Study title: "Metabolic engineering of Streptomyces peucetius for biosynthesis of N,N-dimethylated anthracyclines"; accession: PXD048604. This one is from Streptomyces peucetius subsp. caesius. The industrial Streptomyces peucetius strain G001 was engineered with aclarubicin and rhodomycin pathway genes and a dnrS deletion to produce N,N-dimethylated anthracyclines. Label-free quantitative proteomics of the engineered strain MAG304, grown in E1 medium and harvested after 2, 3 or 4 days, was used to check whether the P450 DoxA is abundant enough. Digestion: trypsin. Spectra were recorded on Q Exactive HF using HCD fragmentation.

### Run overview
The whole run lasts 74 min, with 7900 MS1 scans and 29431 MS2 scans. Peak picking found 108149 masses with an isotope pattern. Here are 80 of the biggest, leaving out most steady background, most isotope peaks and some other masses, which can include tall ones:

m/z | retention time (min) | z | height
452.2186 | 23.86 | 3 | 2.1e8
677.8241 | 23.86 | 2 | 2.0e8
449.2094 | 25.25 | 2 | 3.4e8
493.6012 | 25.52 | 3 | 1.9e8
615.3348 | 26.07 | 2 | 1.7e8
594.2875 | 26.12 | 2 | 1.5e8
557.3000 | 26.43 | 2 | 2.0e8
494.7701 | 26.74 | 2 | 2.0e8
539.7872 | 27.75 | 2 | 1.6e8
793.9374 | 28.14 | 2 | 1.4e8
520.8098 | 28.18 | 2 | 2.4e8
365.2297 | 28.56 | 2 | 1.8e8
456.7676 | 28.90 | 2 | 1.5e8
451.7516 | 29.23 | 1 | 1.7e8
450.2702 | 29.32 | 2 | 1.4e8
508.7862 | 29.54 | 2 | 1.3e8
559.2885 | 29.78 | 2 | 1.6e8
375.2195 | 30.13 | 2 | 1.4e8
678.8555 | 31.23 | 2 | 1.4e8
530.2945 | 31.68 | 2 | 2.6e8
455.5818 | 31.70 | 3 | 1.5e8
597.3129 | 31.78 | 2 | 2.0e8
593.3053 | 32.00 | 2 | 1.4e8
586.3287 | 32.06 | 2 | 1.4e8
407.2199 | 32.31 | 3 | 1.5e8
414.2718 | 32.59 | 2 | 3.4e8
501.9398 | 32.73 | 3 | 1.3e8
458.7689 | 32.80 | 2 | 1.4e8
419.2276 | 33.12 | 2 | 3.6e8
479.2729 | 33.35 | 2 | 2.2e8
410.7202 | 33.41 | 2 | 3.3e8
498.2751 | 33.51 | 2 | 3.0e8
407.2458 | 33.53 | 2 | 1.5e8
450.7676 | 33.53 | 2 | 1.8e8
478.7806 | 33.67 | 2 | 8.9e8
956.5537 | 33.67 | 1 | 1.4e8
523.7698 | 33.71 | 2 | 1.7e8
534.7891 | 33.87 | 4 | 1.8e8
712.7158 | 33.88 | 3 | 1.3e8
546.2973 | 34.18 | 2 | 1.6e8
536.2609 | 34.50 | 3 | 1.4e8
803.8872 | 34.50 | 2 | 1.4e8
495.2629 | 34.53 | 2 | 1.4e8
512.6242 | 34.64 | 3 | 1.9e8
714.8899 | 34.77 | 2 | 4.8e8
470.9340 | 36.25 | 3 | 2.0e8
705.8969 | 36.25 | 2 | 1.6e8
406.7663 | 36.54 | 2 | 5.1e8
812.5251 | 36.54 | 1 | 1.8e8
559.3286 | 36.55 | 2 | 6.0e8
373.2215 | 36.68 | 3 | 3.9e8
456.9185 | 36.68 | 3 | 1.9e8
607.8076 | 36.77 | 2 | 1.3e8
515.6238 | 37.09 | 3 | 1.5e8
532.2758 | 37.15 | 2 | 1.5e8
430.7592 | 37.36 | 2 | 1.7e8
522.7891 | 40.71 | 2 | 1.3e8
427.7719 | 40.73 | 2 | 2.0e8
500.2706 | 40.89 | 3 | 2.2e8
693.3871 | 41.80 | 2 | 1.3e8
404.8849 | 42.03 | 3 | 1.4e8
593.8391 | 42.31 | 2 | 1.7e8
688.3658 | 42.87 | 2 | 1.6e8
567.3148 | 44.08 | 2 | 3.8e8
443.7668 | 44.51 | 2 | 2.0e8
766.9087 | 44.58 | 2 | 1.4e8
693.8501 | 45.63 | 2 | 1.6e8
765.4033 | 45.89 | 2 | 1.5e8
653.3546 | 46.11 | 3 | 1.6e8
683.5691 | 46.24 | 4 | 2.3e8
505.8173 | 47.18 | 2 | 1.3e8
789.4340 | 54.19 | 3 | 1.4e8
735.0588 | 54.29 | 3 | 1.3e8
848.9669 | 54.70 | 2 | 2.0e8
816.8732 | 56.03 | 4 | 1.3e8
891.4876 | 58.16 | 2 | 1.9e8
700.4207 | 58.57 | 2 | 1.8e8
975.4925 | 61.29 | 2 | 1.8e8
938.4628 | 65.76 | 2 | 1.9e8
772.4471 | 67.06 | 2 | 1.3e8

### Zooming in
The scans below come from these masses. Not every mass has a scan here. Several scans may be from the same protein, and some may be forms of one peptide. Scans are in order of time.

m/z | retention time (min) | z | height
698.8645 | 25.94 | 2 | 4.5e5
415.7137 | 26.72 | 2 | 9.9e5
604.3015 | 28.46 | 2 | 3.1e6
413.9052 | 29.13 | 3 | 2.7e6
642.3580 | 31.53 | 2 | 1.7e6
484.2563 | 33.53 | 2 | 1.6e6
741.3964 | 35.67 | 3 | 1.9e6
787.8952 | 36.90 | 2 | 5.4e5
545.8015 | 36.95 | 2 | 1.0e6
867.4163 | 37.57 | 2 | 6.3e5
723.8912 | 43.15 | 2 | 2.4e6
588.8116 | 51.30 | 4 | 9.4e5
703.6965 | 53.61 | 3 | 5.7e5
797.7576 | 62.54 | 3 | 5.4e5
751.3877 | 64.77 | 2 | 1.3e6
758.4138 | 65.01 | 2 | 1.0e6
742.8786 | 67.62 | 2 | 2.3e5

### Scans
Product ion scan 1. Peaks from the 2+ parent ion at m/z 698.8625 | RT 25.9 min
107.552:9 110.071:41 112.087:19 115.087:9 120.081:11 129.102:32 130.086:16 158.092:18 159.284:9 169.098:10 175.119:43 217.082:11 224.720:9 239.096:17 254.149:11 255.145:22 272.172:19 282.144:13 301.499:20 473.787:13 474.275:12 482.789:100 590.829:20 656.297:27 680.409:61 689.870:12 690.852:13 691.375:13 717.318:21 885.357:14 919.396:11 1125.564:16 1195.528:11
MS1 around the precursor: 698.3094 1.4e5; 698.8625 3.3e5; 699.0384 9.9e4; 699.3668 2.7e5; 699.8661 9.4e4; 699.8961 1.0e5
Top candidate: SETDQRPPTLPR - more likely than not
Protein: Putative cytochrome P450 (cyp8812, Q70AS0), if the peptide is right
Peak labels: 175.119 [y1+], 272.172 [y2+], 680.409 [y6+], 482.789 [y8++], 590.829 [y10++], 217.082 [b2+], 717.318 [b6+], 1125.564 [b10+], 158.092 [y1-NH3+], 255.145 [y2-NH3+], 473.787 [y8-H2O++], 474.275 [y8-NH3++], 112.087 [imm R-NH3]

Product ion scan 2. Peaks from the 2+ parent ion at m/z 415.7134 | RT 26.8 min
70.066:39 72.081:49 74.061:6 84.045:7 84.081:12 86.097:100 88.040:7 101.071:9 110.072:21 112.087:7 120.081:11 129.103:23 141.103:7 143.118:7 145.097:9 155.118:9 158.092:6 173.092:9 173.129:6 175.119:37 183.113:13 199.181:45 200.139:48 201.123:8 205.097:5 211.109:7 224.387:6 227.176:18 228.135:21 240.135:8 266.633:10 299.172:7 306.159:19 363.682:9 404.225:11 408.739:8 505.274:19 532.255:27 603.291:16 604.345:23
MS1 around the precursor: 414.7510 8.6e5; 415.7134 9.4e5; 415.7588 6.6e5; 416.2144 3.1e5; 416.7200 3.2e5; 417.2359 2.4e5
Top candidate: NLAPEMR - almost certain
Protein: Putative cytochrome P450 (cyp8812, Q70AS0)
Peak labels: 175.119 [y1+], 306.159 [y2+], 532.255 [y4+], 266.633 [y4++], 603.291 [y5+], 228.135 [b2+], 299.172 [b3+], 158.092 [y1-NH3+], 211.109 [b2-NH3+], 200.139 [a2+], 70.066 [imm P], 84.045 [imm E-H2O], 86.097 [imm L/I], 112.087 [imm R-NH3]

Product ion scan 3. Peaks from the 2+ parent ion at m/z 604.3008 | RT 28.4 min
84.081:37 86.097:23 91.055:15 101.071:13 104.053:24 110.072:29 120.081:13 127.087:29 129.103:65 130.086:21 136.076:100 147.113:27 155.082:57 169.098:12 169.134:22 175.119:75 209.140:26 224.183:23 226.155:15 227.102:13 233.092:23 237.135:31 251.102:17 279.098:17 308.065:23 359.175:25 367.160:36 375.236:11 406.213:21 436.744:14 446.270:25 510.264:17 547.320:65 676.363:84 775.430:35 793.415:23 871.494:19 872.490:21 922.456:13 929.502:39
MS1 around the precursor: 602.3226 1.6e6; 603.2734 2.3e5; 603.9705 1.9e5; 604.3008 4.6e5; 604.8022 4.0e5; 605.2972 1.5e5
Top candidate: YDGPVETATVR - almost certain
Protein: Putative cytochrome P450 (cyp0854, Q70AR3)
Peak labels: 175.119 [y1+], 375.236 [y3+], 446.270 [y4+], 547.320 [y5+], 676.363 [y6+], 775.430 [y7+], 872.490 [y8+], 436.744 [y8++], 929.502 [y9+], 279.098 [b2+], 251.102 [a2+], 127.087 [internal GP-CO], 155.082 [internal GP], 136.076 [imm Y]

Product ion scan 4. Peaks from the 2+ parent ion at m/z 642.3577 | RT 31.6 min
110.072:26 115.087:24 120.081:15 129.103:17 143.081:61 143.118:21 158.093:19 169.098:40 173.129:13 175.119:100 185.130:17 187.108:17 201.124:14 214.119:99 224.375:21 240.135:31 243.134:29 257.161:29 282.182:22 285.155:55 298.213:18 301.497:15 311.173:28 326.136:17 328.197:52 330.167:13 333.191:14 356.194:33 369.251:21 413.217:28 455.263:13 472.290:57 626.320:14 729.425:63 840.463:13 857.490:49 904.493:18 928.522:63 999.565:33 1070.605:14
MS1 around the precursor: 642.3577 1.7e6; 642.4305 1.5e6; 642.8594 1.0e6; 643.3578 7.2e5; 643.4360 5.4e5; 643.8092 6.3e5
Top candidate: AAAAAAQSGLPISR - almost certain
Protein: Bifunctional uridylyltransferase/uridylyl-removing enzyme (glnD, A0ABY6ID73)
Peak labels: 175.119 [y1+], 472.290 [y4+], 729.425 [y7+], 857.490 [y8+], 928.522 [y9+], 999.565 [y10+], 1070.605 [y11+], 143.081 [b2+], 214.119 [b3+], 285.155 [b4+], 356.194 [b5+], 158.093 [y1-NH3+], 455.263 [y4-NH3+], 840.463 [y8-NH3+], 115.087 [a2+], 257.161 [a4+], 328.197 [a5+], 173.129 [internal IS-CO], 201.124 [internal IS]

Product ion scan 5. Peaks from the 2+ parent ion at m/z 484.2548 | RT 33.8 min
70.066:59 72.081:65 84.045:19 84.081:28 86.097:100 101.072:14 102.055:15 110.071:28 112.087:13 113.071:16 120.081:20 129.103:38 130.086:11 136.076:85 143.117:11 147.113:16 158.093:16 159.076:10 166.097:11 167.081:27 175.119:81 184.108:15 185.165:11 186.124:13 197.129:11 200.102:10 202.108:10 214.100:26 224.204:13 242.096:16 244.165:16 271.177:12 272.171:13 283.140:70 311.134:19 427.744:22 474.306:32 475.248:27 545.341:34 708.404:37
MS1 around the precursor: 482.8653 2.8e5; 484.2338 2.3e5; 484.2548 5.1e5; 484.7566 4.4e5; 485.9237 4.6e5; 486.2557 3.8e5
Top candidate: QMYASVIR - almost certain
Peak labels: 175.119 [y1+], 474.306 [y4+], 545.341 [y5+], 708.404 [y6+], 158.093 [y1-NH3+], 271.177 [y2-NH3+], 242.096 [b2-H2O+], 101.072 [a1+], 475.248 [parent-H2O++], 159.076 [internal AS], 72.081 [imm V], 84.045 [imm Q-NH3], 86.097 [imm L/I], 112.087 [imm R-NH3], 136.076 [imm Y]

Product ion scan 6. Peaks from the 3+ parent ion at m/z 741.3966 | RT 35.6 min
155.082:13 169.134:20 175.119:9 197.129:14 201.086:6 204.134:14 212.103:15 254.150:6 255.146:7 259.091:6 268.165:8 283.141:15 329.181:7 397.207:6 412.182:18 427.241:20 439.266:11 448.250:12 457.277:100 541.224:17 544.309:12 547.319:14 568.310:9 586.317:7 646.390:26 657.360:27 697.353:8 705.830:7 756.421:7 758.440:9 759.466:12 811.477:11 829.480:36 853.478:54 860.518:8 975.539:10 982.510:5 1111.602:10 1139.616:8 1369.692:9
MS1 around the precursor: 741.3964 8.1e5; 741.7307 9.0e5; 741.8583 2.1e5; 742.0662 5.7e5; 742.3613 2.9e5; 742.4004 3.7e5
Top candidate: KSTGAVLTAPGGAEEPVGEPGVAK - highly likely
Peak labels: 657.360 [y7+], 329.181 [y7++], 756.421 [y8+], 853.478 [y9+], 427.241 [y9++], 982.510 [y10+], 697.353 [y15++], 544.309 [b6+], 758.440 [b8+], 829.480 [b9+], 1111.602 [b13+], 1369.692 [b15+], 811.477 [b9-H2O+], 212.103 [internal PGG], 254.150 [internal PVG], 283.141 [internal APGG], 412.182 [internal PGGAE], 541.224 [internal PGGAEE]

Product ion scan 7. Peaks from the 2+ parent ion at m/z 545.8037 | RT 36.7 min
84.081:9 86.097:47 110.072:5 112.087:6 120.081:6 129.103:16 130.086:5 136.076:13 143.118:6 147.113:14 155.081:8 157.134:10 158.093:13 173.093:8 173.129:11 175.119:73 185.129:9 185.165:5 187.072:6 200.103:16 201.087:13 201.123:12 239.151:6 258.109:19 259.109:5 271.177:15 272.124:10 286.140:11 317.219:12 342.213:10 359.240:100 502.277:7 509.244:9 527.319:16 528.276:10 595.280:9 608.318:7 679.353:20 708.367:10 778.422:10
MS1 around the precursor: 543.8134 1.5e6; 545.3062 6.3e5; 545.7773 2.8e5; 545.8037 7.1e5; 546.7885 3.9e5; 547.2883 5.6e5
Top candidate: GAALVAVGGYGR - almost certain
Protein: Bifunctional uridylyltransferase/uridylyl-removing enzyme (glnD, A0ABY6ID73)
Peak labels: 175.119 [y1+], 509.244 [y5+], 608.318 [y6+], 679.353 [y7+], 778.422 [y8+], 200.103 [b3+], 158.093 [y1-NH3+], 86.097 [imm L/I], 112.087 [imm R-NH3], 136.076 [imm Y]

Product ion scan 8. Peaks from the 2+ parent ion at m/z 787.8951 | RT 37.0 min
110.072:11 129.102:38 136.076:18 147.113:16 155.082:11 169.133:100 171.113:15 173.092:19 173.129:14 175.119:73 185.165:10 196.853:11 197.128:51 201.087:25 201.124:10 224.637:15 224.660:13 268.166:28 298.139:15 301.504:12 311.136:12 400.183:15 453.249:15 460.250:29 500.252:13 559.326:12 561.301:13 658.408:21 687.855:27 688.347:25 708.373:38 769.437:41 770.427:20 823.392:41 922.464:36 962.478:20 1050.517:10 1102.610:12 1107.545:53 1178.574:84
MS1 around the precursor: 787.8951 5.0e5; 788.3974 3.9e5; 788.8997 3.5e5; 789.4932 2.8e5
Top candidate: AEPVAGQVDFTPTSR - almost certain
Peak labels: 175.119 [y1+], 460.250 [y4+], 561.301 [y5+], 708.373 [y6+], 823.392 [y7+], 922.464 [y8+], 1050.517 [y9+], 1107.545 [y10+], 1178.574 [y11+], 687.855 [y13++], 201.087 [b2+], 298.139 [b3+], 173.092 [a2+], 169.133 [internal PV-CO], 171.113 [internal VA], 197.128 [internal PV], 268.166 [internal PVA], 400.183 [internal GQVD], 453.249 [internal PVAGQ]

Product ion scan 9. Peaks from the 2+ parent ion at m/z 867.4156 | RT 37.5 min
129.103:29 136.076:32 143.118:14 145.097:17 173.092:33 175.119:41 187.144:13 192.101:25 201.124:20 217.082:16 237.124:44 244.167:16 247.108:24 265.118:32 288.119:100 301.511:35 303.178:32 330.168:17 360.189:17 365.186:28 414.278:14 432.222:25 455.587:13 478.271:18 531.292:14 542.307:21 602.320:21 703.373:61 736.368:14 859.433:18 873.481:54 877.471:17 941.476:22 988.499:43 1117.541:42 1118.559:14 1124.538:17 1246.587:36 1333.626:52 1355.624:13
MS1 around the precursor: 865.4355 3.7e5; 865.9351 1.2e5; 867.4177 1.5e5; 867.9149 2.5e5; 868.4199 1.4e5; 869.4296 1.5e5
Top candidate: TADLSEEDGITAVEQR - almost certain
Peak labels: 175.119 [y1+], 303.178 [y2+], 432.222 [y3+], 531.292 [y4+], 602.320 [y5+], 703.373 [y6+], 873.481 [y8+], 988.499 [y9+], 1117.541 [y10+], 1246.587 [y11+], 1333.626 [y12+], 173.092 [b2+], 288.119 [b3+], 145.097 [a2+], 201.124 [internal LS], 217.082 [internal SE], 330.168 [internal LSE]

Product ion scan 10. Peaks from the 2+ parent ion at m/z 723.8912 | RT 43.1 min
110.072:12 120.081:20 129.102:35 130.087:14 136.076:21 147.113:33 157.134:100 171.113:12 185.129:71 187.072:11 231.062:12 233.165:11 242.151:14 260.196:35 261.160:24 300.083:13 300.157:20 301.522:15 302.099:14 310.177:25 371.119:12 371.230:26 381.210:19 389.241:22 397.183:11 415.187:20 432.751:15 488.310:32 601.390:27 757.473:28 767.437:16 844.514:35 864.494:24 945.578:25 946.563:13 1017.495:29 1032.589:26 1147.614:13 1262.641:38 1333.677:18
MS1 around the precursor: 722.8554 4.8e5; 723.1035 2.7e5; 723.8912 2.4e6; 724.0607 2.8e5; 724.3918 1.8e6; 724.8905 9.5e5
Top candidate: IADDSTSGVIVELK - almost certain
Peak labels: 147.113 [y1+], 260.196 [y2+], 389.241 [y3+], 488.310 [y4+], 601.390 [y5+], 757.473 [y7+], 844.514 [y8+], 945.578 [y9+], 1032.589 [y10+], 1147.614 [y11+], 1262.641 [y12+], 1333.677 [y13+], 185.129 [b2+], 300.157 [b3+], 415.187 [b4+], 129.102 [y1-H2O+], 130.087 [y1-NH3+], 371.230 [y3-H2O+], 157.134 [a2+], 187.072 [internal AD], 231.062 [internal DD], 302.099 [internal ADD]

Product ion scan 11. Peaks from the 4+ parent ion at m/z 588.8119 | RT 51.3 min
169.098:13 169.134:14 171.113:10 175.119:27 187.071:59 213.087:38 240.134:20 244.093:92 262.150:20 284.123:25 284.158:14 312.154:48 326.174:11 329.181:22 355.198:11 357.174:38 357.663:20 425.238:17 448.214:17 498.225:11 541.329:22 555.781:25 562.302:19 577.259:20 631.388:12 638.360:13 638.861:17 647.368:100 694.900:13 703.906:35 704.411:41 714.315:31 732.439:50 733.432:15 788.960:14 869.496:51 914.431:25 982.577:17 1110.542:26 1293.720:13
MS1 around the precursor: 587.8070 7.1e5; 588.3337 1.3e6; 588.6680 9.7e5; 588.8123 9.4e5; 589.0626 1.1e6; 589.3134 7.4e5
Top candidate: ASVPADVDKIVFPVSIHEGESR - highly likely
Peak labels: 175.119 [y1+], 262.150 [y2+], 448.214 [y4+], 577.259 [y5+], 714.315 [y6+], 357.663 [y6++], 914.431 [y8+], 1110.542 [y10+], 555.781 [y10++], 355.198 [b4+], 240.134 [b3-H2O+], 284.123 [internal PAD], 284.158 [internal SVP]

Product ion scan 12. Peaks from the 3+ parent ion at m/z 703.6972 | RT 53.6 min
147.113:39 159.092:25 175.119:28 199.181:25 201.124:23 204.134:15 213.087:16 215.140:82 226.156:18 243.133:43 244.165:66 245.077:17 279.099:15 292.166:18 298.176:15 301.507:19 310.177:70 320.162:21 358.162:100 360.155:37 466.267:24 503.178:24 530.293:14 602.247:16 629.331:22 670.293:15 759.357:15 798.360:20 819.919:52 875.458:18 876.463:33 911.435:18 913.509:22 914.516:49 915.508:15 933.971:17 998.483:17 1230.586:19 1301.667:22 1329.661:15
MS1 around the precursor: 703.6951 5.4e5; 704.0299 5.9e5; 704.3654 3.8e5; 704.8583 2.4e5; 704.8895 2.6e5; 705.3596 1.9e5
Top candidate: IEDIPWRDDQIVYGVYK - almost certain
Protein: Putative cytochrome P450 (cyp8812, Q70AS0)
Peak labels: 147.113 [y1+], 310.177 [y2+], 466.267 [y4+], 629.331 [y5+], 819.919 [y13++], 876.463 [y14++], 933.971 [y15++], 243.133 [b2+], 358.162 [b3+], 292.166 [y2-H2O+], 215.140 [a2+], 245.077 [internal ED], 320.162 [internal VYG], 670.293 [internal PWRDD], 798.360 [internal PWRDDQ], 159.092 [imm W]

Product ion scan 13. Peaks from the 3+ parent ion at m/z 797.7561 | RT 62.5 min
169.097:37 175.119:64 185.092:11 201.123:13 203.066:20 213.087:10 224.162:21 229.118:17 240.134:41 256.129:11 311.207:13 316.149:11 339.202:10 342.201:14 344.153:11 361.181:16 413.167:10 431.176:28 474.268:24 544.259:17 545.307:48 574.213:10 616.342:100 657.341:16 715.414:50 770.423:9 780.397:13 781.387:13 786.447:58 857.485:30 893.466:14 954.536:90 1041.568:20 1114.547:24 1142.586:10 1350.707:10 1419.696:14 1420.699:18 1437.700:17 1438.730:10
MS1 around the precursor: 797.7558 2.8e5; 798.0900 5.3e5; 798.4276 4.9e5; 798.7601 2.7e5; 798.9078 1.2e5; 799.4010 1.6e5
Top candidate: SDLDLLLLHDGSASPAAVAAIADR - almost certain
Protein: Bifunctional uridylyltransferase/uridylyl-removing enzyme (glnD, A0ABY6ID73)
Peak labels: 175.119 [y1+], 361.181 [y3+], 474.268 [y4+], 545.307 [y5+], 616.342 [y6+], 715.414 [y7+], 786.447 [y8+], 857.485 [y9+], 954.536 [y10+], 1041.568 [y11+], 203.066 [b2+], 316.149 [b3+], 431.176 [b4+], 544.259 [b5+], 657.341 [b6+], 770.423 [b7+], 1350.707 [b13+], 1437.700 [b14+], 344.153 [y3-NH3+], 413.167 [b4-H2O+], 1419.696 [b14-H2O+], 169.097 [internal PA], 185.092 [internal SP], 201.123 [internal DL-CO], 229.118 [internal DL], 240.134 [internal PAA], 256.129 [internal ASP], 339.202 [internal PAAV], 342.201 [internal LDL], 1420.699 [b14-H2O+ 13C]

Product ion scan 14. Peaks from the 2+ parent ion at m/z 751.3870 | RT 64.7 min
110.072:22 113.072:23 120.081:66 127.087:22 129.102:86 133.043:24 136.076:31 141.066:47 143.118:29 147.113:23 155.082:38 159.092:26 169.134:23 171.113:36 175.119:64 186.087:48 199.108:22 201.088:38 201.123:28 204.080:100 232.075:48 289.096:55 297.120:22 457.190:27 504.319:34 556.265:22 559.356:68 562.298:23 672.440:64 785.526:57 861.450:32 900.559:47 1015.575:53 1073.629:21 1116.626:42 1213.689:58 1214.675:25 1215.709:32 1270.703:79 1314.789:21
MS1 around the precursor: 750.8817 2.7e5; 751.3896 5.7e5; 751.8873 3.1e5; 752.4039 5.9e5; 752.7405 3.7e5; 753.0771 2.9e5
Top candidate: C[Carbamidomethyl]AGPTDDLLSALIR - almost certain
Protein: Putative cytochrome P450 (cyp0854, Q70AR3)
Peak labels: 175.119 [y1+], 559.356 [y5+], 672.440 [y6+], 785.526 [y7+], 900.559 [y8+], 1015.575 [y9+], 1116.626 [y10+], 1213.689 [y11+], 1270.703 [y12+], 232.075 [b2+], 289.096 [b3+], 133.043 [a1+], 204.080 [a2+], 127.087 [internal GP-CO], 155.082 [internal GP], 171.113 [internal PT-CO], 199.108 [internal PT], 201.123 [internal LS]

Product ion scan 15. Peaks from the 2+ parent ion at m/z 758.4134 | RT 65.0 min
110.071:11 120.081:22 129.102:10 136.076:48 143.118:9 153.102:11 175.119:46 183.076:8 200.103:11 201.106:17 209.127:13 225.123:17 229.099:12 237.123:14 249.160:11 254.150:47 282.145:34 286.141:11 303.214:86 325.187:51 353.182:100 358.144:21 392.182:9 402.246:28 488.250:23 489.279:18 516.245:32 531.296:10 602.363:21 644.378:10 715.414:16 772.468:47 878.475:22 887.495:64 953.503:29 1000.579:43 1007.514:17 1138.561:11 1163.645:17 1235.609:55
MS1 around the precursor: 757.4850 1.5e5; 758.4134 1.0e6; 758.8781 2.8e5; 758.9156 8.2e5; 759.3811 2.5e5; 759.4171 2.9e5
Top candidate: [Gln->pyro-Glu]-QLGAYLDGLIADKR - almost certain
Protein: Putative cytochrome P450 (cyp0854, Q70AR3)
Peak labels: 175.119 [y1+], 303.214 [y2+], 489.279 [y4+], 602.363 [y5+], 772.468 [y7+], 887.495 [y8+], 1000.579 [y9+], 1163.645 [y10+], 225.123 [b2+], 282.145 [b3+], 353.182 [b4+], 516.245 [b5+], 254.150 [a3+], 325.187 [a4+], 488.250 [a5+], 286.141 [internal LDG], 392.182 [internal YLD], 136.076 [imm Y]

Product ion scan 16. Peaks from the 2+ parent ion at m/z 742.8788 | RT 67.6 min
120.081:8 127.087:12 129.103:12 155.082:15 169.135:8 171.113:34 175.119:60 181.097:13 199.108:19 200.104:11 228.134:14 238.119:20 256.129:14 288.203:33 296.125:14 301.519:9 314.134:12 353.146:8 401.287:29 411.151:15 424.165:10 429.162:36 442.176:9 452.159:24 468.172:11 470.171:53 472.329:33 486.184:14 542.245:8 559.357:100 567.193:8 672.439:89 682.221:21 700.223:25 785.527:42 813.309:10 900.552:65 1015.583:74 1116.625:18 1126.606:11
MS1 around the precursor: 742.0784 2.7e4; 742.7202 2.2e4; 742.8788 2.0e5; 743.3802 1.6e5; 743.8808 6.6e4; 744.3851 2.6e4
Against scan 14, the neutral mass is about 17.02 Da lighter. Shared peaks include that scan's y1+, y5+, y6+, y7+, y8+, y9+ and y10+.
Top candidate: C[Pyro-carbamidomethyl]AGPTDDLLSALIR - more likely than not
Protein: Putative cytochrome P450 (cyp0854, Q70AR3), if the peptide is right
Peak labels: 175.119 [y1+], 288.203 [y2+], 401.287 [y3+], 472.329 [y4+], 559.357 [y5+], 672.439 [y6+], 785.527 [y7+], 900.552 [y8+], 1015.583 [y9+], 1116.625 [y10+], 470.171 [b5+], 700.223 [b7+], 813.309 [b8+], 452.159 [b5-H2O+], 567.193 [b6-H2O+], 682.221 [b7-H2O+], 442.176 [a5+], 127.087 [internal GP-CO], 155.082 [internal GP], 171.113 [internal PT-CO], 181.097 [internal PT-H2O], 199.108 [internal PT], 238.119 [internal GPT-H2O], 256.129 [internal GPT], 296.125 [internal PTD-H2O], 314.134 [internal PTD], 429.162 [internal PTDD], 542.245 [internal PTDDL]

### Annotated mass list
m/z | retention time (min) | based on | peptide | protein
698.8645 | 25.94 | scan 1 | SETDQRPPTLPR (uncertain) | Putative cytochrome P450 (Q70AS0), if the peptide is right
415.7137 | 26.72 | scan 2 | NLAPEMR | Putative cytochrome P450 (Q70AS0)
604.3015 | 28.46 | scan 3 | YDGPVETATVR | Putative cytochrome P450 (Q70AR3)
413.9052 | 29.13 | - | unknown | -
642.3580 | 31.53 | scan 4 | AAAAAAQSGLPISR | glnD
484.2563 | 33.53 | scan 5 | QMYASVIR | -
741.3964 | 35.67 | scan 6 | KSTGAVLTAPGGAEEPVGEPGVAK | -
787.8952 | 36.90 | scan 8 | AEPVAGQVDFTPTSR | -
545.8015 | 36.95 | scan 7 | GAALVAVGGYGR | glnD
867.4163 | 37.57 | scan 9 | TADLSEEDGITAVEQR | -
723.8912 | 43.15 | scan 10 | IADDSTSGVIVELK | -
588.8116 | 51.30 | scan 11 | ASVPADVDKIVFPVSIHEGESR | -
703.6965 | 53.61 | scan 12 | IEDIPWRDDQIVYGVYK | Putative cytochrome P450 (Q70AS0)
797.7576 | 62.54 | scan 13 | SDLDLLLLHDGSASPAAVAAIADR | glnD
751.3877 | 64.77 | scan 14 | C[Carbamidomethyl]AGPTDDLLSALIR | Putative cytochrome P450 (Q70AR3)
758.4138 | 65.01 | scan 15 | [Gln->pyro-Glu]-QLGAYLDGLIADKR | Putative cytochrome P450 (Q70AR3)
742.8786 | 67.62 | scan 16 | C[Pyro-carbamidomethyl]AGPTDDLLSALIR (uncertain) | Putative cytochrome P450 (Q70AR3), if the peptide is right

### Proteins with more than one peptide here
- Scans 2 and 12: 2 peptides of Putative cytochrome P450 (cyp8812, Q70AS0). These scans cover residues 76-82 and 382-398 of its 407 residues. Scan 1 may belong here too.
- Scans 3, 14 and 15: 3 peptides of Putative cytochrome P450 (cyp0854, Q70AR3). These scans cover residues 179-206 and 273-283 of its 392 residues. Scan 16 may belong here too.
- Scans 4, 7 and 13: 3 peptides of Bifunctional uridylyltransferase/uridylyl-removing enzyme (glnD, A0ABY6ID73). These scans cover residues 62-73, 80-103 and 350-363 of its 816 residues.